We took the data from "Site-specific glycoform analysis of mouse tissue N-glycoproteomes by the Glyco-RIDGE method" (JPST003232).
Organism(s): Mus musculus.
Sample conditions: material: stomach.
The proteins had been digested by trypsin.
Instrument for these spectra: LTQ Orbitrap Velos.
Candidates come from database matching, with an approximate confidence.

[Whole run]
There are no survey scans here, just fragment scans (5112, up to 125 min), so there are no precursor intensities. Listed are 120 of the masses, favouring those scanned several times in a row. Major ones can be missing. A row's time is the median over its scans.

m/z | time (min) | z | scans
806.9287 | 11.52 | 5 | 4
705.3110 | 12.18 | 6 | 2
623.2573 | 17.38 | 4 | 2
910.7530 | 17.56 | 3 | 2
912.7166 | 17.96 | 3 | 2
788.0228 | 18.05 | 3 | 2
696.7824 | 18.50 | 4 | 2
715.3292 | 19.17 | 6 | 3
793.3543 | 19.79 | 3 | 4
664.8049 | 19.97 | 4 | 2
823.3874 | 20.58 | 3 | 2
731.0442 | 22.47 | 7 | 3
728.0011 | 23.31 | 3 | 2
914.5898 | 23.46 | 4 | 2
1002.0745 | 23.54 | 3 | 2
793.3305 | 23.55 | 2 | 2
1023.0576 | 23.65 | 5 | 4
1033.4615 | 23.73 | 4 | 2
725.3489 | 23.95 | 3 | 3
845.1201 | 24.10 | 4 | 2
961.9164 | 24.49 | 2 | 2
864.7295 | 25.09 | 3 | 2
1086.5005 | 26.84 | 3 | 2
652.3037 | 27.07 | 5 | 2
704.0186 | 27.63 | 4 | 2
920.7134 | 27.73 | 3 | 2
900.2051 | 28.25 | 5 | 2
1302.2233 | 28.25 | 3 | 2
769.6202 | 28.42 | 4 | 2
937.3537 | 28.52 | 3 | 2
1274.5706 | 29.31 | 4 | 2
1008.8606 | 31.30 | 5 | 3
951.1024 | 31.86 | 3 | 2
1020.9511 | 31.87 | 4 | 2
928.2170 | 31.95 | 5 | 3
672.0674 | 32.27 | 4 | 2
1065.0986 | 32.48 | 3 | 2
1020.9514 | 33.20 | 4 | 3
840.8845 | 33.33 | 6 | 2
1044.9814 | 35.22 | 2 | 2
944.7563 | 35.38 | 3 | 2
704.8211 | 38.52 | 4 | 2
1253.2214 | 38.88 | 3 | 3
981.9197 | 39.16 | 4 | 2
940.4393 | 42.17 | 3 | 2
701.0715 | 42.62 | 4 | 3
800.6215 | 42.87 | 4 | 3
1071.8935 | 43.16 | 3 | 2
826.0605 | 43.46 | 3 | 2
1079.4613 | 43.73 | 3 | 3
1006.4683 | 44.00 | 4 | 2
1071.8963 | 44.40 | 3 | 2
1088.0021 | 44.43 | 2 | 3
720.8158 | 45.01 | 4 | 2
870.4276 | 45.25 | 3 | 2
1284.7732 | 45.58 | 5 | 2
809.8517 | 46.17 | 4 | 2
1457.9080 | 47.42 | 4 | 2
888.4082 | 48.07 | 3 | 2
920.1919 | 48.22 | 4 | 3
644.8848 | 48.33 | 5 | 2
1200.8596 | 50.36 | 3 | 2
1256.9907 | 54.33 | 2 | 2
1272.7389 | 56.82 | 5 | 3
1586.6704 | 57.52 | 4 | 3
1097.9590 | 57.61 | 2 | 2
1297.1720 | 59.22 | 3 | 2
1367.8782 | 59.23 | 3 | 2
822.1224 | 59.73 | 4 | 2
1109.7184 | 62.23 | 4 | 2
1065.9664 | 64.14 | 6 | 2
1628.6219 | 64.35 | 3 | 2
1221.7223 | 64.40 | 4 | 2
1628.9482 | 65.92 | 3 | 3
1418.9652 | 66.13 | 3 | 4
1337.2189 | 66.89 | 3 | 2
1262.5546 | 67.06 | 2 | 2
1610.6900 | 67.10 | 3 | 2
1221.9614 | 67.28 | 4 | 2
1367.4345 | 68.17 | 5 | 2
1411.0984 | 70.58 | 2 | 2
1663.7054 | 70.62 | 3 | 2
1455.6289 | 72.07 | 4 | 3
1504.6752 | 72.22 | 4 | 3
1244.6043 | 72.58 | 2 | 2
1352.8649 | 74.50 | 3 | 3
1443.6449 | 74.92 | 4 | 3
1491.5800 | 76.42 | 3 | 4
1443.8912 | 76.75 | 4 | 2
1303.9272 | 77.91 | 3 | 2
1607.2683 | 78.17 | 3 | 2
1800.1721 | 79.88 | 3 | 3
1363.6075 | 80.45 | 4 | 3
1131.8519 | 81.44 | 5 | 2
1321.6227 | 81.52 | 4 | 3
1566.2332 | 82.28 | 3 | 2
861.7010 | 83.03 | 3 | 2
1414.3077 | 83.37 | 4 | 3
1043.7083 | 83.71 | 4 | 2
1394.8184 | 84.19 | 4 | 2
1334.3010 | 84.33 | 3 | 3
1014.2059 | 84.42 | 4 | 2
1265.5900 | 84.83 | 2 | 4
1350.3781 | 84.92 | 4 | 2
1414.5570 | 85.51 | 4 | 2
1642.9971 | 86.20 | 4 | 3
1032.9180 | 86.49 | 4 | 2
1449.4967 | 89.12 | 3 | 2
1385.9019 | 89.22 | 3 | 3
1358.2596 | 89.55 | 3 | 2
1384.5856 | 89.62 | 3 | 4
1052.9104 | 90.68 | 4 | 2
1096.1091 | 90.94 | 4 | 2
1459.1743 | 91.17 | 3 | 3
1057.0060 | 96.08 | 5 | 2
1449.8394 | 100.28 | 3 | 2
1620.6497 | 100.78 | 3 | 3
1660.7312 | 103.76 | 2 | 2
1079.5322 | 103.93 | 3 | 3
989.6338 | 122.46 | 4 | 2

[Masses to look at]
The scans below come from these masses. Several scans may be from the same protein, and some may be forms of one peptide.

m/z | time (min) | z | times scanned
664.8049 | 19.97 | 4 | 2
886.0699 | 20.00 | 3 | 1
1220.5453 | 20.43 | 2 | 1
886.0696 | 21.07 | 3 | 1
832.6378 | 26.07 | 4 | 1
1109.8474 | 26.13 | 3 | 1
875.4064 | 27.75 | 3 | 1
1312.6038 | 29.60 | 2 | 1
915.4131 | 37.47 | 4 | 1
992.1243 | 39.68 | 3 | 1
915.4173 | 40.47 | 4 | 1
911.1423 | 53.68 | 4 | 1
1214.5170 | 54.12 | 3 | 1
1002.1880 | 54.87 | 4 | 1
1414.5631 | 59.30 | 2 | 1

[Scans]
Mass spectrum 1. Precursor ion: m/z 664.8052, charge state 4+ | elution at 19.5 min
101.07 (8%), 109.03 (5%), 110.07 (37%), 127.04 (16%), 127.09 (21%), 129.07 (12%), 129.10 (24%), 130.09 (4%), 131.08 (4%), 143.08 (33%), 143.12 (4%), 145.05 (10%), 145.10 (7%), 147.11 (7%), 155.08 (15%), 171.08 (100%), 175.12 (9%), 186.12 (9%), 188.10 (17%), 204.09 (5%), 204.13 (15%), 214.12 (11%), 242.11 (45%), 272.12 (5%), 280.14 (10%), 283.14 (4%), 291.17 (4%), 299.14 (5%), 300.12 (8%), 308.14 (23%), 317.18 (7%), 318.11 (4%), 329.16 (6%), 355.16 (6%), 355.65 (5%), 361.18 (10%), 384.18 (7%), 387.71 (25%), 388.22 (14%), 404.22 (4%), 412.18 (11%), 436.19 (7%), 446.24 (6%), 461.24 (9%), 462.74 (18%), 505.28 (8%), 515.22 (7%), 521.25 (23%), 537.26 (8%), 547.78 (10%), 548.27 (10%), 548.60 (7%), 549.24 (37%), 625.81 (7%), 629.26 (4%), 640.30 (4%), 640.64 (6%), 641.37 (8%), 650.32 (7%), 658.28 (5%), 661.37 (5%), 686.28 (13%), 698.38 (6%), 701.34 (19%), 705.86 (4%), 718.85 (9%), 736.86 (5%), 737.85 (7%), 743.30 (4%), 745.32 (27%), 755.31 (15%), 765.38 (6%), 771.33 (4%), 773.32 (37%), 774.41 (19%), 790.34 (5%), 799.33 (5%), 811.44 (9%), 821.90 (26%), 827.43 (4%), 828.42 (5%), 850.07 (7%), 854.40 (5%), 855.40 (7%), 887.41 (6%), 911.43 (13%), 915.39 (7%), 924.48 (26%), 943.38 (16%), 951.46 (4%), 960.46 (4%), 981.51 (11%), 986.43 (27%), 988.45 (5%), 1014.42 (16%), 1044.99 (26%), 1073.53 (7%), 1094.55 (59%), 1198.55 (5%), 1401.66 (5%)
Likeliest peptide: GDRGENGSP[Oxidation]GAP[Oxidation]GAP[Oxidation]GHP[Oxidation]GP[Oxidation]P[Oxidation]GPVGPSGK [0.60] / GDRGENGSP[Oxidation]GAP[Oxidation]GAP[Oxidation]GHP[Oxidation]GPP[Oxidation]GPVGP[Oxidation]SGK [0.10]
Too few site-determining ions to place the modification firmly.
From: Collagen alpha-1(III) chain (Col3a1, P08121), if the peptide is right
Peak labels, assuming the first: 1094.55 -> y12 | 242.11 -> internal P[Oxidation]GA | 110.07 -> H immonium | 549.24 -> internal P[Oxidation]GAP[Oxidation]GH | 773.32 -> b8 | 745.32 -> a8 | 986.43 -> a11 | 924.48 -> y10 | 821.90 -> y18++ | 129.10 -> y1-H2O | 308.14 -> internal P[Oxidation]GH | 701.34 -> y15++ | 462.74 -> y10++ | 943.38 -> b10 | 1014.42 -> b11 | 204.13 -> y2 | 755.31 -> b8-H2O | 388.22 -> y4 | 686.28 -> b7 | 981.51 -> y11 | 412.18 -> internal P[Oxidation]GAP[Oxidation]G | 214.12 -> y5-H2O++ | 548.27 -> y18+++ | 547.78 -> y12++ | 186.12 -> y2-H2O | 811.44 -> y9 | 641.37 -> y7 | 537.26 -> internal P[Oxidation]P[Oxidation]GPVG | 147.11 -> y1 | 515.22 -> b5 | 915.39 -> a10 | 765.38 -> y17++ | 355.16 -> internal P[Oxidation]GAP[Oxidation] | 329.16 -> b3 | 698.38 -> y8 | 299.14 -> internal GAP[Oxidation]G | 1401.66 -> y15 | 736.86 -> y16++ | 291.17 -> y3 | 629.26 -> b6 | 130.09 -> y1-NH3

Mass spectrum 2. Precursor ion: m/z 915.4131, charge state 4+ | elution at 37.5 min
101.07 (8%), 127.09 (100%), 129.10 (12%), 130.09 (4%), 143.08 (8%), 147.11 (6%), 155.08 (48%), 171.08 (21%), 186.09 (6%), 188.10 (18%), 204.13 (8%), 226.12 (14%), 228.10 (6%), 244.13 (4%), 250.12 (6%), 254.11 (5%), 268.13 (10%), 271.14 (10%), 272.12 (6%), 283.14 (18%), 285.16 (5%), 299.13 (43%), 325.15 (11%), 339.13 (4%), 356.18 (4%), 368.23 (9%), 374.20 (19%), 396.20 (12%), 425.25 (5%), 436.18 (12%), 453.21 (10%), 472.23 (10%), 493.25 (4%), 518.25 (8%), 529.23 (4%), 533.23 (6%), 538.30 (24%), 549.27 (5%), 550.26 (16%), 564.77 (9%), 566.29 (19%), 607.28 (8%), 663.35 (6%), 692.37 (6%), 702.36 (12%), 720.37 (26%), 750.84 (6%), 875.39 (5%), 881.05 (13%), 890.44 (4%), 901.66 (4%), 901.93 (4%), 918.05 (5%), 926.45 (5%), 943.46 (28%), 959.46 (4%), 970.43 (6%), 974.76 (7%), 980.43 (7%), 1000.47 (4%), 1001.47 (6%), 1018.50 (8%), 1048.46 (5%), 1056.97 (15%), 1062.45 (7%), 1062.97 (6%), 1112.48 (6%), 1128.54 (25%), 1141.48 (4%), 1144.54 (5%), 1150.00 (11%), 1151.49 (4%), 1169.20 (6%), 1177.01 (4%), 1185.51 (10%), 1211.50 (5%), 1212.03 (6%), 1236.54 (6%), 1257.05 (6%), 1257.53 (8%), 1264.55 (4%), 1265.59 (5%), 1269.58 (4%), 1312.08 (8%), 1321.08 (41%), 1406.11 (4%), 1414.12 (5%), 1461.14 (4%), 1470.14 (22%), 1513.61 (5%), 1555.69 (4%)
Likeliest peptide: GPP[Oxidation]GPQGLP[Oxidation]GQP[Oxidation]GTAGEP[Oxidation]GRDGNP[Oxidation]GSDGQPGRDGSP[Oxidation]GGK [0.65] / GP[Oxidation]PGPQGLP[Oxidation]GQP[Oxidation]GTAGEP[Oxidation]GRDGNP[Oxidation]GSDGQPGRDGSP[Oxidation]GGK [0.05]
Too few site-determining ions to place the modification firmly.
From: Collagen alpha-1(III) chain (Col3a1, P08121), if the peptide is right
Peak labels, assuming the first: 127.09 -> a2 | 155.08 -> b2 | 299.13 -> internal P[Oxidation]GQ | 1321.08 -> y28++ | 943.46 -> y10 | 720.37 -> b8 | 1128.54 -> y12 | 1470.14 -> y31++ | 171.08 -> internal P[Oxidation]G | 374.20 -> y4 | 566.29 -> internal P[Oxidation]GPQGL | 283.14 -> internal GPQ | 550.26 -> b6 | 1056.97 -> y22++ | 226.12 -> internal PQ | 881.05 -> y28+++ | 129.10 -> y1-H2O | 702.36 -> b8-H2O | 1150.00 -> y24++ | 325.15 -> b4 | 268.13 -> b3 | 1185.51 -> y25++ | 453.21 -> internal P[Oxidation]GPQG | 472.23 -> y10++ | 564.77 -> y12++ | 1018.50 -> b11 | 518.25 -> y6 | 1257.53 -> b27-NH3++ | 204.13 -> y2 | 1312.08 -> y28-H2O++ | 101.07 -> Q immonium | 607.28 -> b7 | 143.08 -> internal P[Oxidation]G-CO | 980.43 -> y31+++ | 272.12 -> internal P[Oxidation]GT | 228.10 -> internal NP[Oxidation] | 1112.48 -> y23-H2O++ | 147.11 -> y1 | 750.84 -> y16++ | 186.09 -> internal QG | 250.12 -> b3-H2O | 692.37 -> a8 | 533.23 -> b6-NH3 | 1257.05 -> b27-H2O++ | 1001.47 -> b11-NH3 | 254.11 -> internal P[Oxidation]GT-H2O | 1048.46 -> y22-NH3++ | 1141.48 -> y24-NH3++ | 1264.55 -> y27++ | 890.44 -> b10 | 1461.14 -> y31-H2O++ | 1177.01 -> y25-NH3++ | 130.09 -> y1-NH3 | 529.23 -> internal P[Oxidation]GTAGE | 244.13 -> y3-NH3

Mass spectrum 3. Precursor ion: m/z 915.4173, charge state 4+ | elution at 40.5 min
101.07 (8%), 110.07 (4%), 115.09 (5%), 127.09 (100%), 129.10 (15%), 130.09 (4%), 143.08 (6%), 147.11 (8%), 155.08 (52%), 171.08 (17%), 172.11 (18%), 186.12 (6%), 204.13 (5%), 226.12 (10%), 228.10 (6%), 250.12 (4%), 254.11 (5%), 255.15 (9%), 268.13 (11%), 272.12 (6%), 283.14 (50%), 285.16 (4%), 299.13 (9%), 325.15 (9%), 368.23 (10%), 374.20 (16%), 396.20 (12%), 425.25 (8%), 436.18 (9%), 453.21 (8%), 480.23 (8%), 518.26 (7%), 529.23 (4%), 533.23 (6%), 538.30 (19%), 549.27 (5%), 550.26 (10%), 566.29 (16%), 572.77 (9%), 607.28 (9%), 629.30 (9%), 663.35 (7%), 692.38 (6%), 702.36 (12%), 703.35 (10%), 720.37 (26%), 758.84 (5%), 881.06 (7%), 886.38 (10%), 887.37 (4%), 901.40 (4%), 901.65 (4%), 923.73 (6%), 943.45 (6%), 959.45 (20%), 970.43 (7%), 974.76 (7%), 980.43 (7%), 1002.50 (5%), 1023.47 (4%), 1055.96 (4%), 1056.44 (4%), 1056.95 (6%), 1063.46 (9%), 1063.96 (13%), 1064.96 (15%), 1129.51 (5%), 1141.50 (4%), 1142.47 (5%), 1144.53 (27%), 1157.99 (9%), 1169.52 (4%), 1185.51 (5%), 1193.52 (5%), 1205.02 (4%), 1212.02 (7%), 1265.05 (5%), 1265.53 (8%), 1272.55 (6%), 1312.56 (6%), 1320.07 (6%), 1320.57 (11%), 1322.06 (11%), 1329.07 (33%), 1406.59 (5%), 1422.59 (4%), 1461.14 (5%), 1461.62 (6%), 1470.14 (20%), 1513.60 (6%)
Likeliest peptide: GPP[Oxidation]GPQGLPGQP[Oxidation]GTAGEP[Oxidation]GRDGNP[Oxidation]GSDGQP[Oxidation]GRDGSP[Oxidation]GGK [0.65] / GP[Oxidation]PGPQGLPGQP[Oxidation]GTAGEP[Oxidation]GRDGNP[Oxidation]GSDGQP[Oxidation]GRDGSP[Oxidation]GGK [0.05]
Too few site-determining ions to place the modification firmly.
From: Collagen alpha-1(III) chain (Col3a1, P08121), if the peptide is right
Peak labels, assuming the first: 127.09 -> a2 | 155.08 -> b2 | 283.14 -> internal GPQ | 1329.07 -> y28++ | 1144.53 -> y12 | 720.37 -> b8 | 959.45 -> y10 | 1470.14 -> y31++ | 171.08 -> internal P[Oxidation]G | 374.20 -> y4 | 566.29 -> internal P[Oxidation]GPQGL | 129.10 -> y1-H2O | 1064.96 -> y22++ | 702.36 -> b8-H2O | 268.13 -> b3 | 1320.57 -> y28-NH3++ | 226.12 -> internal PQ | 886.38 -> y28+++ | 703.35 -> b8-NH3 | 550.26 -> b6 | 299.13 -> internal GQP[Oxidation] | 572.77 -> y12++ | 607.28 -> b7 | 1157.99 -> y24++ | 325.15 -> b4 | 101.07 -> Q immonium | 453.21 -> internal P[Oxidation]GPQG | 480.23 -> y10++ | 147.11 -> y1 | 980.43 -> y31+++ | 518.26 -> y6 | 186.12 -> y2-H2O | 143.08 -> internal P[Oxidation]G-CO | 692.38 -> a8 | 228.10 -> internal NP[Oxidation] | 1272.55 -> y27++ | 533.23 -> b6-NH3 | 1461.62 -> y31-NH3++ | 1320.07 -> y28-H2O++ | 272.12 -> internal P[Oxidation]GT | 1002.50 -> b11 | 1193.52 -> y25++ | 204.13 -> y2 | 758.84 -> y16++ | 1461.14 -> y31-H2O++ | 254.11 -> internal P[Oxidation]GT-H2O | 1055.96 -> y22-H2O++ | 1056.44 -> y22-NH3++ | 250.12 -> b3-H2O | 130.09 -> y1-NH3

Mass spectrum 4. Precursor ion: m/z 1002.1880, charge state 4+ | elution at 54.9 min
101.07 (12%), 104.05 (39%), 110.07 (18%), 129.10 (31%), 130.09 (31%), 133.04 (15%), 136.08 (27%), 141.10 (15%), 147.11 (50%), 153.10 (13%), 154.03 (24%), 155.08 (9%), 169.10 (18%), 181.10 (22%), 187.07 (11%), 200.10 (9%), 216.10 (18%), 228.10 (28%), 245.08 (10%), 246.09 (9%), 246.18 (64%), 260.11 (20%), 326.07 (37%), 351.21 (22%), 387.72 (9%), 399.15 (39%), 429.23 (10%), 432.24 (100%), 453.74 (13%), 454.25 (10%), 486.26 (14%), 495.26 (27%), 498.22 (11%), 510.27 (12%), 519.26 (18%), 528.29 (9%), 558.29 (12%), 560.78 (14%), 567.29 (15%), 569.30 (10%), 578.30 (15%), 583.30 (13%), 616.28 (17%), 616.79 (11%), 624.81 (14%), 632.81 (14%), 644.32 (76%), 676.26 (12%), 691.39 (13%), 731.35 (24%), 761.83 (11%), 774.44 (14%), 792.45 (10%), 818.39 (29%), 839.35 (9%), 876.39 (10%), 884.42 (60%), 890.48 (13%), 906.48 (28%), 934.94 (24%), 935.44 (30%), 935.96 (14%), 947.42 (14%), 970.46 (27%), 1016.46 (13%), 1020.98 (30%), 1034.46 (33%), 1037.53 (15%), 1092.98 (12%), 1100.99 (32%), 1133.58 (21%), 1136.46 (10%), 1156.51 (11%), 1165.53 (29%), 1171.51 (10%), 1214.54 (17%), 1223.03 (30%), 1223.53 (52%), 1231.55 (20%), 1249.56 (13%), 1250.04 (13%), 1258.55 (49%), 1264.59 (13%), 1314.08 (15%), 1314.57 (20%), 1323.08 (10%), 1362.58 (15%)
Likeliest peptide: SGT[Phospho]PPRPGSVTNMQADEC[Carbamidomethyl]TATPQRQSHSESSPDGEVK [0.65] / S[Phospho]GTPPRPGSVTNMQADEC[Carbamidomethyl]TATPQRQSHSESSPDGEVK [0.30]
Too few site-determining ions to place the modification firmly.
From: Serine/arginine repetitive matrix protein 2 (Srrm2, Q8BTI8)
Peak labels, assuming the first: 432.24 -> y4 | 644.32 -> y6 | 246.18 -> y2 | 884.42 -> y16++ | 1223.53 -> y22++ M+1 | 147.11 -> y1 | 1258.55 -> y12 | 104.05 -> M immonium | 399.15 -> internal PDGE | 326.07 -> b3 | 1034.46 -> y10 | 1100.99 -> y20++ | 129.10 -> y1-H2O | 130.09 -> y1-NH3 | 1223.03 -> y22++ | 935.44 -> y17++ M+1 | 1020.98 -> y19++ | 1165.53 -> y21++ | 818.39 -> y8 | 228.10 -> b3-H3PO4 | 970.46 -> y18++ | 934.94 -> y17++ | 731.35 -> y7 | 351.21 -> internal PPR | 1133.58 -> b12-H3PO4 | 1231.55 -> b12 | 260.11 -> internal MQ | 216.10 -> internal TN | 110.07 -> H immonium | 616.28 -> b12++ | 1362.58 -> b13 | 578.30 -> b6-H3PO4 | 133.04 -> C(cam) immonium | 1314.08 -> y24-NH3++ | 567.29 -> b12-H3PO4++ | 632.81 -> b13-H3PO4++ | 947.42 -> y9 | 1016.46 -> b10 | 1249.56 -> y23-H2O++ | 1250.04 -> y23-NH3++ | 1264.59 -> b13-H3PO4 | 510.27 -> b11-H3PO4++ | 101.07 -> Q immonium | 1156.51 -> y21-H2O++ | 187.07 -> internal AD | 498.22 -> internal PDGEV | 1171.51 -> y11 | 245.08 -> internal DE | 155.08 -> internal PG | 200.10 -> internal QA | 246.09 -> internal NM

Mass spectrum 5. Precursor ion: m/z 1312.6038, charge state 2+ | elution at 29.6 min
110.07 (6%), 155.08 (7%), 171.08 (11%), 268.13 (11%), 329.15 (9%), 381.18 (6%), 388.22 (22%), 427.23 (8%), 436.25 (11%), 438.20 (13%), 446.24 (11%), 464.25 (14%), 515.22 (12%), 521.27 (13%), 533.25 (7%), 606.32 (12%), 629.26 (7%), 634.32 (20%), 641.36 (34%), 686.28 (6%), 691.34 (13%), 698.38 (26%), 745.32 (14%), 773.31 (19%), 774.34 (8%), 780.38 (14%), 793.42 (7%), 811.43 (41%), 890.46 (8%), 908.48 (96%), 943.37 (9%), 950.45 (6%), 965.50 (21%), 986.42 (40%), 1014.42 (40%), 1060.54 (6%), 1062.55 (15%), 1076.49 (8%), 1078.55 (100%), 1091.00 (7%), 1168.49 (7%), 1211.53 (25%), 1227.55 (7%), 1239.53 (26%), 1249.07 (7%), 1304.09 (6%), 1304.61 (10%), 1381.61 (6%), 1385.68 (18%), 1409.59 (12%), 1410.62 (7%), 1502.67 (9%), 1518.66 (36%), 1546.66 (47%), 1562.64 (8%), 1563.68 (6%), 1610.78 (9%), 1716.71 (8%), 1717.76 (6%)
Likeliest peptide: GDRGENGSP[Oxidation]GAPGAP[Oxidation]GHP[Oxidation]GPP[Oxidation]GPVGPSGK [0.70]
From: Collagen alpha-1(III) chain (Col3a1, P08121), if the peptide is right
Peak labels: 1078.55 -> y12 | 908.48 -> y10 | 1546.66 -> b17 | 811.43 -> y9 | 986.42 -> a11 | 1014.42 -> b11 | 1518.66 -> a17 | 641.36 -> y7 | 1239.53 -> b14 | 698.38 -> y8 | 1211.53 -> a14 | 388.22 -> y4 | 965.50 -> y11 | 773.31 -> b8 | 1385.68 -> y15 | 745.32 -> a8 | 464.25 -> internal PP[Oxidation]GPV | 521.27 -> internal PP[Oxidation]GPVG | 438.20 -> internal P[Oxidation]GPP[Oxidation]G | 1409.59 -> b16 | 515.22 -> b5 | 171.08 -> internal P[Oxidation]G | 268.13 -> internal P[Oxidation]GP | 1610.78 -> y18 | 943.37 -> b10 | 329.15 -> b3 | 1716.71 -> b19 | 890.46 -> y10-H2O | 427.23 -> y5-H2O | 629.26 -> b6 | 155.08 -> internal PG | 533.25 -> internal PGAP[Oxidation]GH | 1168.49 -> b13 | 793.42 -> y9-H2O | 1381.61 -> a16 | 381.18 -> internal P[Oxidation]GPP[Oxidation] | 1304.09 -> precursor-NH3++ | 686.28 -> b7 | 110.07 -> H immonium | 1060.54 -> y12-H2O

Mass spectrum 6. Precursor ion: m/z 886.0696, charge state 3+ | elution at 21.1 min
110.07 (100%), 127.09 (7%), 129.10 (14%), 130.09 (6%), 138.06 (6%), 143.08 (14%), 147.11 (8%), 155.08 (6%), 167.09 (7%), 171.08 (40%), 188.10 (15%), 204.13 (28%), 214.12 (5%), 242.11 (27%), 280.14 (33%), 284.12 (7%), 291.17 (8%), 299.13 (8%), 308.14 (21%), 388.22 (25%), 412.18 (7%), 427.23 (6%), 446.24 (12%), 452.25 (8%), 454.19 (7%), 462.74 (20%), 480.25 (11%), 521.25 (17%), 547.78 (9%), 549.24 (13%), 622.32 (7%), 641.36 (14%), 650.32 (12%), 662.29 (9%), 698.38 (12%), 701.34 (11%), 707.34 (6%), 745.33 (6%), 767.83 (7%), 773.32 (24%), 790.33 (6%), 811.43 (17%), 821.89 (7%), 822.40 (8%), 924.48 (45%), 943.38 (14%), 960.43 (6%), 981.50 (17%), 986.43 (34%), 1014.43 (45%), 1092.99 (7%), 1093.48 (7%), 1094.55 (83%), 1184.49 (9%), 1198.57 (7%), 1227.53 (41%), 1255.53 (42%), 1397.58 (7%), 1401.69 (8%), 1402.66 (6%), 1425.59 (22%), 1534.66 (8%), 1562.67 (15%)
Likeliest peptide: GDRGENGSP[Oxidation]GAP[Oxidation]GAP[Oxidation]GHP[Oxidation]GP[Oxidation]P[Oxidation]GPVGPSGK [0.70]
From: Collagen alpha-1(III) chain (Col3a1, P08121), if the peptide is right
Peak labels: 110.07 -> H immonium | 1094.55 -> y12 | 1014.43 -> b11 | 924.48 -> y10 | 1255.53 -> b14 | 1227.53 -> a14 | 171.08 -> internal P[Oxidation]G | 986.43 -> a11 | 204.13 -> y2 | 242.11 -> internal P[Oxidation]GA | 388.22 -> y4 | 773.32 -> b8 | 1425.59 -> b16 | 308.14 -> internal P[Oxidation]GH | 462.74 -> y10++ | 811.43 -> y9 | 981.50 -> y11 | 1562.67 -> b17 | 641.36 -> y7 | 943.38 -> b10 | 129.10 -> y1-H2O | 143.08 -> internal P[Oxidation]G-CO | 549.24 -> internal P[Oxidation]GAP[Oxidation]GH | 698.38 -> y8 | 480.25 -> internal P[Oxidation]P[Oxidation]GPV | 701.34 -> y15++ | 1184.49 -> b13 | 547.78 -> y12++ | 299.13 -> internal GAP[Oxidation]G | 291.17 -> y3 | 1534.66 -> a17 | 1401.69 -> y15 | 822.40 -> y18++ M+1 | 147.11 -> y1 | 454.19 -> internal P[Oxidation]GP[Oxidation]P[Oxidation]G | 412.18 -> internal P[Oxidation]GAP[Oxidation]G | 127.09 -> internal GP-CO | 821.89 -> y18++ | 284.12 -> internal P[Oxidation]GP[Oxidation] | 745.33 -> a8 | 155.08 -> internal GP | 427.23 -> y5-H2O | 130.09 -> y1-NH3 | 214.12 -> y5-H2O++

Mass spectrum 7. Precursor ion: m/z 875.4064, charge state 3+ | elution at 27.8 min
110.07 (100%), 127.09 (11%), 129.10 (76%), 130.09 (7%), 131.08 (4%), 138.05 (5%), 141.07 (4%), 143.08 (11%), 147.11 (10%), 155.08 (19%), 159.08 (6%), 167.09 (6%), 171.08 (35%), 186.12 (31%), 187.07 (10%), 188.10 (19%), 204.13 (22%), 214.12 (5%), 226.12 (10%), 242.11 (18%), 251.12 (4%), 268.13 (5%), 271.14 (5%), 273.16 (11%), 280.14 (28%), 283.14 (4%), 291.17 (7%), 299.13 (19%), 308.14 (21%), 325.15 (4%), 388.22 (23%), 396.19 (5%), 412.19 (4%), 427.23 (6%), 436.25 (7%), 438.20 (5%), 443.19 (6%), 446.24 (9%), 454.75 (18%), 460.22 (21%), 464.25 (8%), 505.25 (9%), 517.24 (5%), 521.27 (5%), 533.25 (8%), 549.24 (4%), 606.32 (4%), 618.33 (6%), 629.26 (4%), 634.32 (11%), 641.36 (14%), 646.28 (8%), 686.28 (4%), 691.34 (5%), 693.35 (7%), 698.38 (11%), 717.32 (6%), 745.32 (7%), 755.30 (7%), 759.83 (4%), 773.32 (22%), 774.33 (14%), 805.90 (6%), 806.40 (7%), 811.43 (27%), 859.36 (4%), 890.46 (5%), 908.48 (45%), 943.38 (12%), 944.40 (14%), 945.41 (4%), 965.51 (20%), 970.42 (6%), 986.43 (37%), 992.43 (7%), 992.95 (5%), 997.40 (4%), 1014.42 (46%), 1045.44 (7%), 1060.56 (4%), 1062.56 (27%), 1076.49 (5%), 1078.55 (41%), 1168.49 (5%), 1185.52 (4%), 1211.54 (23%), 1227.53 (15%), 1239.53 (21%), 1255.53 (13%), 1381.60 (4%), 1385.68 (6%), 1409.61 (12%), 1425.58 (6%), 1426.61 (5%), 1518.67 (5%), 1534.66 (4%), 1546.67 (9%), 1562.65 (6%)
Likeliest peptide: GDRGENGSP[Oxidation]GAPGAP[Oxidation]GHP[Oxidation]GPP[Oxidation]GPVGPSGK [0.75]
From: Collagen alpha-1(III) chain (Col3a1, P08121), if the peptide is right
Peak labels: 110.07 -> H immonium | 129.10 -> y1-H2O | 1014.42 -> b11 | 908.48 -> y10 | 1078.55 -> y12 | 986.43 -> a11 | 171.08 -> internal P[Oxidation]G | 186.12 -> y2-H2O | 811.43 -> y9 | 388.22 -> y4 | 1211.54 -> a14 | 773.32 -> b8 | 204.13 -> y2 | 308.14 -> internal P[Oxidation]GH | 1239.53 -> b14 | 965.51 -> y11 | 155.08 -> internal PG | 299.13 -> internal GAP[Oxidation]G | 242.11 -> internal P[Oxidation]GA | 454.75 -> y10++ | 641.36 -> y7 | 943.38 -> b10 | 1409.61 -> b16 | 273.16 -> y3-H2O | 698.38 -> y8 | 143.08 -> internal P[Oxidation]G-CO | 127.09 -> internal PG-CO | 187.07 -> internal GE | 147.11 -> y1 | 226.12 -> internal GAP | 1546.67 -> b17 | 533.25 -> internal PGAP[Oxidation]GH | 464.25 -> internal PP[Oxidation]GPV | 130.09 -> y1-NH3 | 806.40 -> y18++ M+1 | 755.30 -> b8-H2O | 693.35 -> y15++ | 291.17 -> y3 | 992.43 -> b22++ | 745.32 -> a8 | 159.08 -> internal GE-CO | 427.23 -> y5-H2O | 1385.68 -> y15 | 805.90 -> y18++ | 1168.49 -> b13 | 890.46 -> y10-H2O | 396.19 -> internal P[Oxidation]GAPG | 1518.67 -> a17 | 521.27 -> internal PP[Oxidation]GPVG | 214.12 -> y5-H2O++ | 268.13 -> internal P[Oxidation]GP | 438.20 -> internal P[Oxidation]GPP[Oxidation]G | 629.26 -> b6 | 1381.60 -> a16 | 1060.56 -> y12-H2O | 997.40 -> b11-NH3 | 686.28 -> b7 | 251.12 -> internal HP[Oxidation] | 325.15 -> internal GPP[Oxidation]G

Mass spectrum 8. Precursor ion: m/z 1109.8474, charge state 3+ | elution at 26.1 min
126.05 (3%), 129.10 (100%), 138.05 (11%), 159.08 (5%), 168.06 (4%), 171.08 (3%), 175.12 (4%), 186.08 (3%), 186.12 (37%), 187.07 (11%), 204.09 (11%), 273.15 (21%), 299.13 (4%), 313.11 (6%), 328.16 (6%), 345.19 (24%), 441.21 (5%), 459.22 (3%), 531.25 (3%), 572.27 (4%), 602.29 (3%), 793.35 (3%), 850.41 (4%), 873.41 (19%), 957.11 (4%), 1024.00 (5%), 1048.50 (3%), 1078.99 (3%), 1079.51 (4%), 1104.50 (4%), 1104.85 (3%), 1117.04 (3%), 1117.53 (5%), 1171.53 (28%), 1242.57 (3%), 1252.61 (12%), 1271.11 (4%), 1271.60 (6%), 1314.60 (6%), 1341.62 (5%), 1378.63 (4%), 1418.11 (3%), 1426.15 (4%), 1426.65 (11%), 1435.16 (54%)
Likeliest peptide: GESGKP[Oxidation]GASGHNGERGPP[Oxidation]GPQGLP[Oxidation]GQP[Oxidation]GTAGEP[Oxidation]GR [0.35]
From: Collagen alpha-1(III) chain (Col3a1, P08121), if the peptide is right
Peak labels: 1435.16 -> y30++ | 186.12 -> internal GK | 1171.53 -> y12 | 345.19 -> y3 | 273.15 -> internal SGK | 873.41 -> y9 | 187.07 -> b2 | 1426.65 -> y30-NH3++ | 1314.60 -> y27++ | 328.16 -> y3-NH3 | 313.11 -> b4-H2O | 1024.00 -> y21++ | 441.21 -> b5-H2O | 1341.62 -> y14 | 159.08 -> a2 | 1378.63 -> y29++ | 1426.15 -> y30-H2O++ | 175.12 -> y1 | 572.27 -> b6 | 299.13 -> internal P[Oxidation]GQ | 1079.51 -> y22-H2O++ | 1117.04 -> y23++ | 531.25 -> y5 | 602.29 -> y6 | 459.22 -> b5 | 1242.57 -> y25++ | 171.08 -> internal P[Oxidation]G

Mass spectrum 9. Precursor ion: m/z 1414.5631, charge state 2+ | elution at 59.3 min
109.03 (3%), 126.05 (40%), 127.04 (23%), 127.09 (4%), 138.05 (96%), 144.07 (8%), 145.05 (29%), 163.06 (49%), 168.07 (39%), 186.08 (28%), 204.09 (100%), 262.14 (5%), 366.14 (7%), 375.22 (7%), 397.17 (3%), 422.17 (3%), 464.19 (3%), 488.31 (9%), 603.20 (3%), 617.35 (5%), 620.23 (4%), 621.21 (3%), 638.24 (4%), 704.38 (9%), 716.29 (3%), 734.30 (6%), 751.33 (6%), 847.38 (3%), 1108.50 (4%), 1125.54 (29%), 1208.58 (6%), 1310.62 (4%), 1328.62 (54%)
Likeliest peptide: GSN[Glycan:HexNAc2Hex8]YSEILDK [0.90]
From: Follistatin-related protein 1 (Fstl1, Q62356)
Peak labels: 204.09 -> ox HexNAc | 138.05 -> ox HexNAc fragment | 1328.62 -> Y1 | 168.07 -> ox HexNAc-2H2O | 1125.54 -> Y0 | 186.08 -> ox HexNAc-H2O | 704.38 -> y6 | 488.31 -> y4 | 144.07 -> ox HexNAc fragment | 366.14 -> ox HexHexNAc | 375.22 -> y3 | 734.30 -> b7-NH3 | 751.33 -> b7 | 617.35 -> y5 | 262.14 -> y2 | 620.23 -> b6-H2O | 638.24 -> b6 | 847.38 -> b8-NH3 | 422.17 -> b4 | 621.21 -> b6-NH3

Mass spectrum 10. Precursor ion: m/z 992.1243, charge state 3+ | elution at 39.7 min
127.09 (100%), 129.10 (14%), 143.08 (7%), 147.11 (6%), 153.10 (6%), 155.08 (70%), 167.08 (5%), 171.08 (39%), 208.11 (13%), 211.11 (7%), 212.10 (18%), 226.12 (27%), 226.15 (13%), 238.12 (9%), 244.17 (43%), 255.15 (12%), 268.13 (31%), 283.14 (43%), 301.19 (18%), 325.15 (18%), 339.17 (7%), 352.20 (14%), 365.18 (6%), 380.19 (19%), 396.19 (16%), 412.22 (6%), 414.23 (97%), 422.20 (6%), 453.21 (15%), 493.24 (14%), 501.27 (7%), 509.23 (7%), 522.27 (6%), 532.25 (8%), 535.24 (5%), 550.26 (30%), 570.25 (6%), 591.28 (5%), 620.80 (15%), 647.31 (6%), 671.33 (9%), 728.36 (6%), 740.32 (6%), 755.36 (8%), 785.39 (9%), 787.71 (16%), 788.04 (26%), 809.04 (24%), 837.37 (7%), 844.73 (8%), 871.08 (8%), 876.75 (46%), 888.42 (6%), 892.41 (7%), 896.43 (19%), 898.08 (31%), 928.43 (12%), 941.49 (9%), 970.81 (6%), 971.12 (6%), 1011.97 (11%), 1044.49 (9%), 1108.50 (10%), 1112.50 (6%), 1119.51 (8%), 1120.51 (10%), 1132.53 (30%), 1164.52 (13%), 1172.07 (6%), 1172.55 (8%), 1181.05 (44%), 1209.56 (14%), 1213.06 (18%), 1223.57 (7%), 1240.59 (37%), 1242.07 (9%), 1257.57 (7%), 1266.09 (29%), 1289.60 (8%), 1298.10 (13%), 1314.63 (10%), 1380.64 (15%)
Likeliest peptide: GPAGPP[Oxidation]GPP[Oxidation]GASGSP[Oxidation]GLQGM[Oxidation]P[Oxidation]GERGGP[Oxidation]GSP[Oxidation]GPK [0.75]
From: Collagen alpha-1(III) chain (Col3a1, P08121), if the peptide is right
Peak labels: 127.09 -> a2 | 414.23 -> y4 | 155.08 -> b2 | 1181.05 -> y26-CH4SO++ | 283.14 -> b4 | 244.17 -> y2 | 171.08 -> internal P[Oxidation]G | 1240.59 -> y13 | 268.13 -> internal GPP[Oxidation] | 550.26 -> b7 | 1132.53 -> y25-CH4SO++ | 1266.09 -> y28-CH4SO++ | 226.12 -> b3 | 380.19 -> b5 | 896.43 -> y19-CH4SO++ | 1213.06 -> y26++ | 325.15 -> internal GPP[Oxidation]G | 301.19 -> y3 | 1380.64 -> y15-CH4SO | 620.80 -> y13++ | 493.24 -> b6 | 129.10 -> y1-H2O | 352.20 -> a5 | 226.15 -> y2-H2O | 208.11 -> b3-H2O | 1164.52 -> y25++ | 1298.10 -> y28++ | 255.15 -> a4 | 928.43 -> y19++ | 1120.51 -> b14 M+1 | 785.39 -> y9 | 941.49 -> y10 | 671.33 -> y7 | 532.25 -> b7-H2O | 1119.51 -> b14 | 501.27 -> y5 | 339.17 -> internal AGPP[Oxidation] | 1223.57 -> y13-NH3 | 143.08 -> internal P[Oxidation]G-CO | 211.11 -> internal PP[Oxidation] | 888.42 -> b11 | 522.27 -> a7 | 147.11 -> y1 | 412.22 -> internal P[Oxidation]GLQ | 728.36 -> y8 | 647.31 -> b8 | 365.18 -> internal PP[Oxidation]GP

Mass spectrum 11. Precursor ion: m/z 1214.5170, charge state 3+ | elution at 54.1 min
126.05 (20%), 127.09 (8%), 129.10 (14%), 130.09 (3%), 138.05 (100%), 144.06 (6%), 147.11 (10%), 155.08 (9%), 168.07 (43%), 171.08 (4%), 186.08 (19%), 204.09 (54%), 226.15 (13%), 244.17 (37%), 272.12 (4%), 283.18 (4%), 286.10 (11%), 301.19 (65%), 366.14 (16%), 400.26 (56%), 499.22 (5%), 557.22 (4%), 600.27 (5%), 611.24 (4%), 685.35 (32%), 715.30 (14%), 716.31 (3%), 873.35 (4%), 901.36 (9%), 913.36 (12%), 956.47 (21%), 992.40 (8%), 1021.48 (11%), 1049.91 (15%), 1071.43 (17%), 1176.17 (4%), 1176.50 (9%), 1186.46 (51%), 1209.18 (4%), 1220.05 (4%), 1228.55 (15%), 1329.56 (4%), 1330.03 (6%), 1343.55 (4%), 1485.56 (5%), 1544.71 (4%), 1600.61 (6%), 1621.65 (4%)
Likeliest peptide: DGTP[Oxidation]GRDGEP[Oxidation]GDP[Oxidation]GEDGRP[Oxidation]GDTGPQGFP[Oxidation]GTP[Oxidation]GDVGPK [0.35]
From: Collagen alpha-1(XVIII) chain (Col18a1, P39061), if the peptide is right
Peak labels: 301.19 -> y3 | 400.26 -> y4 | 1186.46 -> b12 | 244.17 -> y2 | 685.35 -> y7 | 956.47 -> y10 | 1071.43 -> b11 | 1228.55 -> y25++ | 1049.91 -> b21++ | 129.10 -> y1-H2O | 715.30 -> b7 | 226.15 -> y2-H2O | 286.10 -> internal P[Oxidation]GD | 1021.48 -> y21++ | 147.11 -> y1 | 901.36 -> b9 | 155.08 -> internal GP | 992.40 -> b20++ | 127.09 -> internal GP-CO | 1600.61 -> b16 | 499.22 -> internal P[Oxidation]GRDG | 600.27 -> b6 | 1621.65 -> b33++ | 171.08 -> internal P[Oxidation]G | 557.22 -> internal P[Oxidation]GTP[Oxidation]GD | 1343.55 -> b27++ | 272.12 -> internal GTP[Oxidation] | 283.18 -> y3-H2O | 130.09 -> y1-NH3

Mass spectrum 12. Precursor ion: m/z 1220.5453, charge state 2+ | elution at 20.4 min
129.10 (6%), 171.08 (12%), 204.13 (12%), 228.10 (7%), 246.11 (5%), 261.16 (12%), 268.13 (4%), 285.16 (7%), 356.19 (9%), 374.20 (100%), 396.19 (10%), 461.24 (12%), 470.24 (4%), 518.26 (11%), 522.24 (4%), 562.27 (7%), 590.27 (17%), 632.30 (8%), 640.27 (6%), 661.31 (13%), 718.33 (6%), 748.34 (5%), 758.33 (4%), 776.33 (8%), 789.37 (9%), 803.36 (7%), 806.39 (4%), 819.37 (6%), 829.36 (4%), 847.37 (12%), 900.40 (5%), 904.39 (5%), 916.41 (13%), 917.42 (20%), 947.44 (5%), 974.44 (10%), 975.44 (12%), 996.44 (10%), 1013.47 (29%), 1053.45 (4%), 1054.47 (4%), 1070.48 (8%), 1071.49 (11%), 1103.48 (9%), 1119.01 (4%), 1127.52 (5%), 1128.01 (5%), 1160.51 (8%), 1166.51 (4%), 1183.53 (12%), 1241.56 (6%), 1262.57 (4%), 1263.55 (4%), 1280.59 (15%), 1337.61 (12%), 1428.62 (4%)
Likeliest peptide: GEP[Oxidation]GPQGHAGAQGPP[Oxidation]GPP[Oxidation]GNNGSP[Oxidation]GGK [0.65]
From: Collagen alpha-1(III) chain (Col3a1, P08121), if the peptide is right
Peak labels: 374.20 -> y4 | 1013.47 -> y11 | 590.27 -> internal P[Oxidation]GPQGH | 1280.59 -> y14 | 916.41 -> y10 | 1183.53 -> y13 | 204.13 -> y2 | 847.37 -> b9 | 171.08 -> internal P[Oxidation]G | 461.24 -> y5 | 261.16 -> y3 | 1337.61 -> y15 | 975.44 -> b11 | 518.26 -> y6 | 396.19 -> internal P[Oxidation]GPQ | 996.44 -> y11-NH3 | 356.19 -> y4-H2O | 1103.48 -> b12 | 1160.51 -> b13 | 1070.48 -> y12 | 776.33 -> b8 | 632.30 -> y7 | 228.10 -> internal P[Oxidation]GG | 803.36 -> y9 | 129.10 -> y1-H2O | 819.37 -> b18++ | 1127.52 -> y25++ | 904.39 -> b10 | 947.44 -> a11 | 748.34 -> a8 | 1263.55 -> y14-NH3 | 829.36 -> b9-H2O | 1119.01 -> y25-NH3++ | 1262.57 -> y14-H2O | 1166.51 -> y13-NH3 | 1053.45 -> y12-NH3 | 758.33 -> b8-H2O | 268.13 -> internal P[Oxidation]GP

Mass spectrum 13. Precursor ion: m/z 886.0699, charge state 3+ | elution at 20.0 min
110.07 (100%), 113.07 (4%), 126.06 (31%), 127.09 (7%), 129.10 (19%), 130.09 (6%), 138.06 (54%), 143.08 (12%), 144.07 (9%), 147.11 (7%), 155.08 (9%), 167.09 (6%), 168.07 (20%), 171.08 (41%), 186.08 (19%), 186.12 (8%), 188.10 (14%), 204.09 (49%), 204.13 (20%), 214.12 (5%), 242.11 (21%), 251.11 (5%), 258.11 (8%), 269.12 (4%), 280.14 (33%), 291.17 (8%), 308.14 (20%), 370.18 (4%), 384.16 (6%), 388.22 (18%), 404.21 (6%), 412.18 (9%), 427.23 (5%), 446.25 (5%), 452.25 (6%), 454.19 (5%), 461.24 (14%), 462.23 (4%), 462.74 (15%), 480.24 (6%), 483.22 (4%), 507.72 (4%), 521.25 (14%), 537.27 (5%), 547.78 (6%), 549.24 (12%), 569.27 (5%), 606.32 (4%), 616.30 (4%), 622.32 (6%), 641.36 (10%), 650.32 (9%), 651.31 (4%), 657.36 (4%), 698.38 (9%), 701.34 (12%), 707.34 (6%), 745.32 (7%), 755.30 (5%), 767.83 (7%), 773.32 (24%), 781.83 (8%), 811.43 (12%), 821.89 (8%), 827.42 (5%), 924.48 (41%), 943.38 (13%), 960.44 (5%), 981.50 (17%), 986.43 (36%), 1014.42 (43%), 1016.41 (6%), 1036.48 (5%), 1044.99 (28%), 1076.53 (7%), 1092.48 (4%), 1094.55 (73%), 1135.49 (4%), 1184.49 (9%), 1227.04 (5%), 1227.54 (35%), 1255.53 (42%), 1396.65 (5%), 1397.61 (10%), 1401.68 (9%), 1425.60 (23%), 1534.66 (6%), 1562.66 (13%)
Likeliest peptide: GDRGENGSP[Oxidation]GAP[Oxidation]GAP[Oxidation]GHP[Oxidation]GP[Oxidation]P[Oxidation]GPVGPSGK [0.60] / GDRGENGSP[Oxidation]GAP[Oxidation]GAP[Oxidation]GHP[Oxidation]GPP[Oxidation]GPVGP[Oxidation]SGK [0.10]
Too few site-determining ions to place the modification firmly.
From: Collagen alpha-1(III) chain (Col3a1, P08121), if the peptide is right
Peak labels, assuming the first: 110.07 -> H immonium | 1094.55 -> y12 | 1014.42 -> b11 | 1255.53 -> b14 | 924.48 -> y10 | 171.08 -> internal P[Oxidation]G | 986.43 -> a11 | 1227.54 -> a14 | 773.32 -> b8 | 1425.60 -> b16 | 242.11 -> internal P[Oxidation]GA | 308.14 -> internal P[Oxidation]GH | 204.13 -> y2 | 129.10 -> y1-H2O | 388.22 -> y4 | 981.50 -> y11 | 462.74 -> y10++ | 943.38 -> b10 | 1562.66 -> b17 | 143.08 -> internal P[Oxidation]G-CO | 701.34 -> y15++ | 549.24 -> internal P[Oxidation]GAP[Oxidation]GH | 811.43 -> y9 | 1397.61 -> a16 | 641.36 -> y7 | 1401.68 -> y15 | 155.08 -> internal GP | 1184.49 -> b13 | 698.38 -> y8 | 412.18 -> internal P[Oxidation]GAP[Oxidation]G | 186.12 -> y2-H2O | 781.83 -> b17++ | 291.17 -> y3 | 821.89 -> y18++ | 258.11 -> internal GSP[Oxidation] | 147.11 -> y1 | 745.32 -> a8 | 127.09 -> internal GP-CO | 1076.53 -> y12-H2O | 1534.66 -> a17 | 130.09 -> y1-NH3 | 547.78 -> y12++ | 480.24 -> internal P[Oxidation]P[Oxidation]GPV | 214.12 -> y5-H2O++ | 427.23 -> y5-H2O | 755.30 -> b8-H2O | 454.19 -> internal P[Oxidation]GP[Oxidation]P[Oxidation]G | 251.11 -> internal HP[Oxidation] | 537.27 -> internal P[Oxidation]P[Oxidation]GPVG | 1227.04 -> b27++ | 507.72 -> b11++ | 616.30 -> y13++ | 483.22 -> internal P[Oxidation]GAP[Oxidation]GA

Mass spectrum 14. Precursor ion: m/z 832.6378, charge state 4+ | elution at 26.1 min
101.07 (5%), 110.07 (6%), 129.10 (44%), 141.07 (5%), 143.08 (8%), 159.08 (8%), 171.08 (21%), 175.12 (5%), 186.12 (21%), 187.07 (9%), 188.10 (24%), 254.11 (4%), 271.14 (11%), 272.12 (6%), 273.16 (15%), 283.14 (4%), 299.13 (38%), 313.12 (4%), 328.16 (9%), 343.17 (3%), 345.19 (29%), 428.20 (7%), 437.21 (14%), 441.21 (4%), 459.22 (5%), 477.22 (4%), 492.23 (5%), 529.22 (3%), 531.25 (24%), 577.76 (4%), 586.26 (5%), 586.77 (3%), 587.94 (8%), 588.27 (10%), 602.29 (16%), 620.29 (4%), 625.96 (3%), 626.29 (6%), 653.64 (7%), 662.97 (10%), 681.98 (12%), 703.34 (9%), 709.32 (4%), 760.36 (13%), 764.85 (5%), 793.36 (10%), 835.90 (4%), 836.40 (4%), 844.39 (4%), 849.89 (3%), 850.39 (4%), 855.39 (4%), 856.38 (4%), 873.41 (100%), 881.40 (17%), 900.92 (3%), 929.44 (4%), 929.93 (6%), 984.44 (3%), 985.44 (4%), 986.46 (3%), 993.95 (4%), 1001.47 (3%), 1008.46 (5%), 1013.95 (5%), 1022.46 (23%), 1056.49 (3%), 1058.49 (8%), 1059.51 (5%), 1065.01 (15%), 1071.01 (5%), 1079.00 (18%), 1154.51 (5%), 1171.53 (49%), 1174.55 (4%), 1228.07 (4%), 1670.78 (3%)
Likeliest peptide: GESGKP[Oxidation]GASGHNGERGPP[Oxidation]GPQGLP[Oxidation]GQP[Oxidation]GTAGEP[Oxidation]GR [0.35]
From: Collagen alpha-1(III) chain (Col3a1, P08121), if the peptide is right
Peak labels: 873.41 -> y9 | 1171.53 -> y12 | 299.13 -> internal P[Oxidation]GQ | 345.19 -> y3 | 531.25 -> y5 | 1022.46 -> b22++ | 171.08 -> internal P[Oxidation]G | 186.12 -> internal GK | 1079.00 -> b23++ | 881.40 -> b19++ | 602.29 -> y6 | 273.16 -> internal SGK | 437.21 -> y9++ | 760.36 -> y8 | 681.98 -> b22+++ | 588.27 -> b19+++ M+1 | 662.97 -> b21+++ | 187.07 -> b2 | 328.16 -> y3-NH3 | 703.34 -> y7 | 159.08 -> a2 | 143.08 -> internal P[Oxidation]G-CO | 1058.49 -> y11 | 587.94 -> b19+++ | 428.20 -> y9-H2O++ | 929.93 -> b20++ | 272.12 -> internal P[Oxidation]GT | 110.07 -> H immonium | 586.26 -> y12++ | 1154.51 -> y12-NH3 | 492.23 -> y10-H2O++ | 175.12 -> y1 | 459.22 -> b5 | 1013.95 -> b22-NH3++ | 101.07 -> Q immonium | 856.38 -> y9-NH3 | 855.39 -> y9-H2O | 577.76 -> y12-NH3++ | 1228.07 -> b26++ | 993.95 -> b21++ | 441.21 -> b5-H2O | 844.39 -> b10 | 313.12 -> b4-H2O | 985.44 -> b21-NH3++ | 254.11 -> internal P[Oxidation]GT-H2O | 283.14 -> internal GPQ | 984.44 -> y10-NH3 | 343.17 -> y7-H2O++ | 1001.47 -> y10 | 529.22 -> internal P[Oxidation]GTAGE

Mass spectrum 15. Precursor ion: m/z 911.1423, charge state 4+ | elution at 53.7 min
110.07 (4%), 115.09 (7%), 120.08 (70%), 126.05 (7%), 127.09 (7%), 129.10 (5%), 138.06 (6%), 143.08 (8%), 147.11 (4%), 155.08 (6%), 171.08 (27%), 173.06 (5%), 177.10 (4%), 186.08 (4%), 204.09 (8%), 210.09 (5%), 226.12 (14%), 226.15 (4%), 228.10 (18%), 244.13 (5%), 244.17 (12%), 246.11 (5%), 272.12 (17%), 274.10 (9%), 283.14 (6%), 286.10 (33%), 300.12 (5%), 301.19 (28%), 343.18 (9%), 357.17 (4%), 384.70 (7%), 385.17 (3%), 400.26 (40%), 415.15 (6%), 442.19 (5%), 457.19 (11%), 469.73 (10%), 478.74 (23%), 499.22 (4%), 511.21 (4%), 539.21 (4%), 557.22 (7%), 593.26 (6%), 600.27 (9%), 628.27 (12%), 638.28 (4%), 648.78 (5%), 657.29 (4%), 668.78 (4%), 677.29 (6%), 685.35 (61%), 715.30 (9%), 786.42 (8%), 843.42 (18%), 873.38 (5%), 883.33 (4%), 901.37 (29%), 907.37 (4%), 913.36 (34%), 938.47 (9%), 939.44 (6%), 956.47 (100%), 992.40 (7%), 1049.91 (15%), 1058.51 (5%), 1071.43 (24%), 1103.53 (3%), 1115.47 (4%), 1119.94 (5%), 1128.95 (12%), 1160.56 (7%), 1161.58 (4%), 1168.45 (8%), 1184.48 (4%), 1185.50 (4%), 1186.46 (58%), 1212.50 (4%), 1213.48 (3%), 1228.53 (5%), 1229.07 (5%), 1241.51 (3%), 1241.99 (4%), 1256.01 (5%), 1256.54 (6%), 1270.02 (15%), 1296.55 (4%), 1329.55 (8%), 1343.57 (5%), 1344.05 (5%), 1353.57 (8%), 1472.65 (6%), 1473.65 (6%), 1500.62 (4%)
Likeliest peptide: DGTP[Oxidation]GRDGEP[Oxidation]GDP[Oxidation]GEDGRP[Oxidation]GDTGPQGFP[Oxidation]GTP[Oxidation]GDVGPK [0.70]
From: Collagen alpha-1(XVIII) chain (Col18a1, P39061), if the peptide is right
Peak labels: 956.47 -> y10 | 120.08 -> F immonium | 685.35 -> y7 | 1186.46 -> b12 | 400.26 -> y4 | 286.10 -> internal P[Oxidation]GD | 901.37 -> b9 | 301.19 -> y3 | 171.08 -> internal P[Oxidation]G | 1071.43 -> b11 | 478.74 -> y10++ | 843.42 -> y9 | 272.12 -> internal GTP[Oxidation] | 1270.02 -> b26++ | 1049.91 -> b21++ | 226.12 -> internal PQ | 244.17 -> y2 | 628.27 -> internal P[Oxidation]GRDGE | 1128.95 -> b23++ | 469.73 -> y10-H2O++ | 343.18 -> y7++ | 715.30 -> b7 | 274.10 -> b3 | 143.08 -> internal P[Oxidation]G-CO | 1168.45 -> b12-H2O | 127.09 -> internal GP-CO | 1160.56 -> y12 | 557.22 -> internal P[Oxidation]GTP[Oxidation]GD | 384.70 -> y8-H2O++ | 992.40 -> b20++ | 939.44 -> y10-NH3 | 155.08 -> internal GP | 283.14 -> internal GPQ | 415.15 -> internal DGEP[Oxidation] | 129.10 -> y1-H2O | 1119.94 -> b23-H2O++ | 246.11 -> a3 | 173.06 -> b2 | 300.12 -> internal GEP[Oxidation] | 442.19 -> internal P[Oxidation]GTP[Oxidation]G | 907.37 -> b18++ | 499.22 -> internal P[Oxidation]GRDG | 226.15 -> y2-H2O | 147.11 -> y1 | 1241.51 -> b25++ | 1103.53 -> y11

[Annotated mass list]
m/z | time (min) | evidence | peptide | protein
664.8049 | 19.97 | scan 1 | GDRGENGSP[Oxidation]GAP[Oxidation]GAP[Oxidation]GHP[Oxidation]GP[Oxidation]P[Oxidation]GPVGPSGK (uncertain) | Col3a1, if the peptide is right
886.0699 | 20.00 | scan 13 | GDRGENGSP[Oxidation]GAP[Oxidation]GAP[Oxidation]GHP[Oxidation]GP[Oxidation]P[Oxidation]GPVGPSGK (uncertain) | Col3a1, if the peptide is right
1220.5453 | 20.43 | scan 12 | GEP[Oxidation]GPQGHAGAQGPP[Oxidation]GPP[Oxidation]GNNGSP[Oxidation]GGK (uncertain) | Col3a1, if the peptide is right
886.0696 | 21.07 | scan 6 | GDRGENGSP[Oxidation]GAP[Oxidation]GAP[Oxidation]GHP[Oxidation]GP[Oxidation]P[Oxidation]GPVGPSGK (uncertain) | Col3a1, if the peptide is right
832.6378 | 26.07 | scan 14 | GESGKP[Oxidation]GASGHNGERGPP[Oxidation]GPQGLP[Oxidation]GQP[Oxidation]GTAGEP[Oxidation]GR (only a guess) | Col3a1, if the peptide is right
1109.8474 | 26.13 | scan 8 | GESGKP[Oxidation]GASGHNGERGPP[Oxidation]GPQGLP[Oxidation]GQP[Oxidation]GTAGEP[Oxidation]GR (only a guess) | Col3a1, if the peptide is right
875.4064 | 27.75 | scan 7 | GDRGENGSP[Oxidation]GAPGAP[Oxidation]GHP[Oxidation]GPP[Oxidation]GPVGPSGK (uncertain) | Col3a1, if the peptide is right
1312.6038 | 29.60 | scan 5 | GDRGENGSP[Oxidation]GAPGAP[Oxidation]GHP[Oxidation]GPP[Oxidation]GPVGPSGK (uncertain) | Col3a1, if the peptide is right
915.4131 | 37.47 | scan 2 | GPP[Oxidation]GPQGLP[Oxidation]GQP[Oxidation]GTAGEP[Oxidation]GRDGNP[Oxidation]GSDGQPGRDGSP[Oxidation]GGK (uncertain) | Col3a1, if the peptide is right
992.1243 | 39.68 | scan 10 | GPAGPP[Oxidation]GPP[Oxidation]GASGSP[Oxidation]GLQGM[Oxidation]P[Oxidation]GERGGP[Oxidation]GSP[Oxidation]GPK (uncertain) | Col3a1, if the peptide is right
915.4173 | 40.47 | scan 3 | GPP[Oxidation]GPQGLPGQP[Oxidation]GTAGEP[Oxidation]GRDGNP[Oxidation]GSDGQP[Oxidation]GRDGSP[Oxidation]GGK (uncertain) | Col3a1, if the peptide is right
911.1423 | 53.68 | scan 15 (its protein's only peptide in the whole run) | DGTP[Oxidation]GRDGEP[Oxidation]GDP[Oxidation]GEDGRP[Oxidation]GDTGPQGFP[Oxidation]GTP[Oxidation]GDVGPK (uncertain) | Col18a1, if the peptide is right (rests on one peptide)
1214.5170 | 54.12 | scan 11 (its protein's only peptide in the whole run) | DGTP[Oxidation]GRDGEP[Oxidation]GDP[Oxidation]GEDGRP[Oxidation]GDTGPQGFP[Oxidation]GTP[Oxidation]GDVGPK (only a guess) | Col18a1, if the peptide is right (rests on one peptide)
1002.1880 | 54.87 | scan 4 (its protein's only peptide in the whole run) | SGT[Phospho]PPRPGSVTNMQADEC[Carbamidomethyl]TATPQRQSHSESSPDGEVK (site uncertain) | Srrm2 (rests on one peptide)
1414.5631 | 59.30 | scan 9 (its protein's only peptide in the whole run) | GSN[Glycan:HexNAc2Hex8]YSEILDK | Fstl1 (rests on one peptide)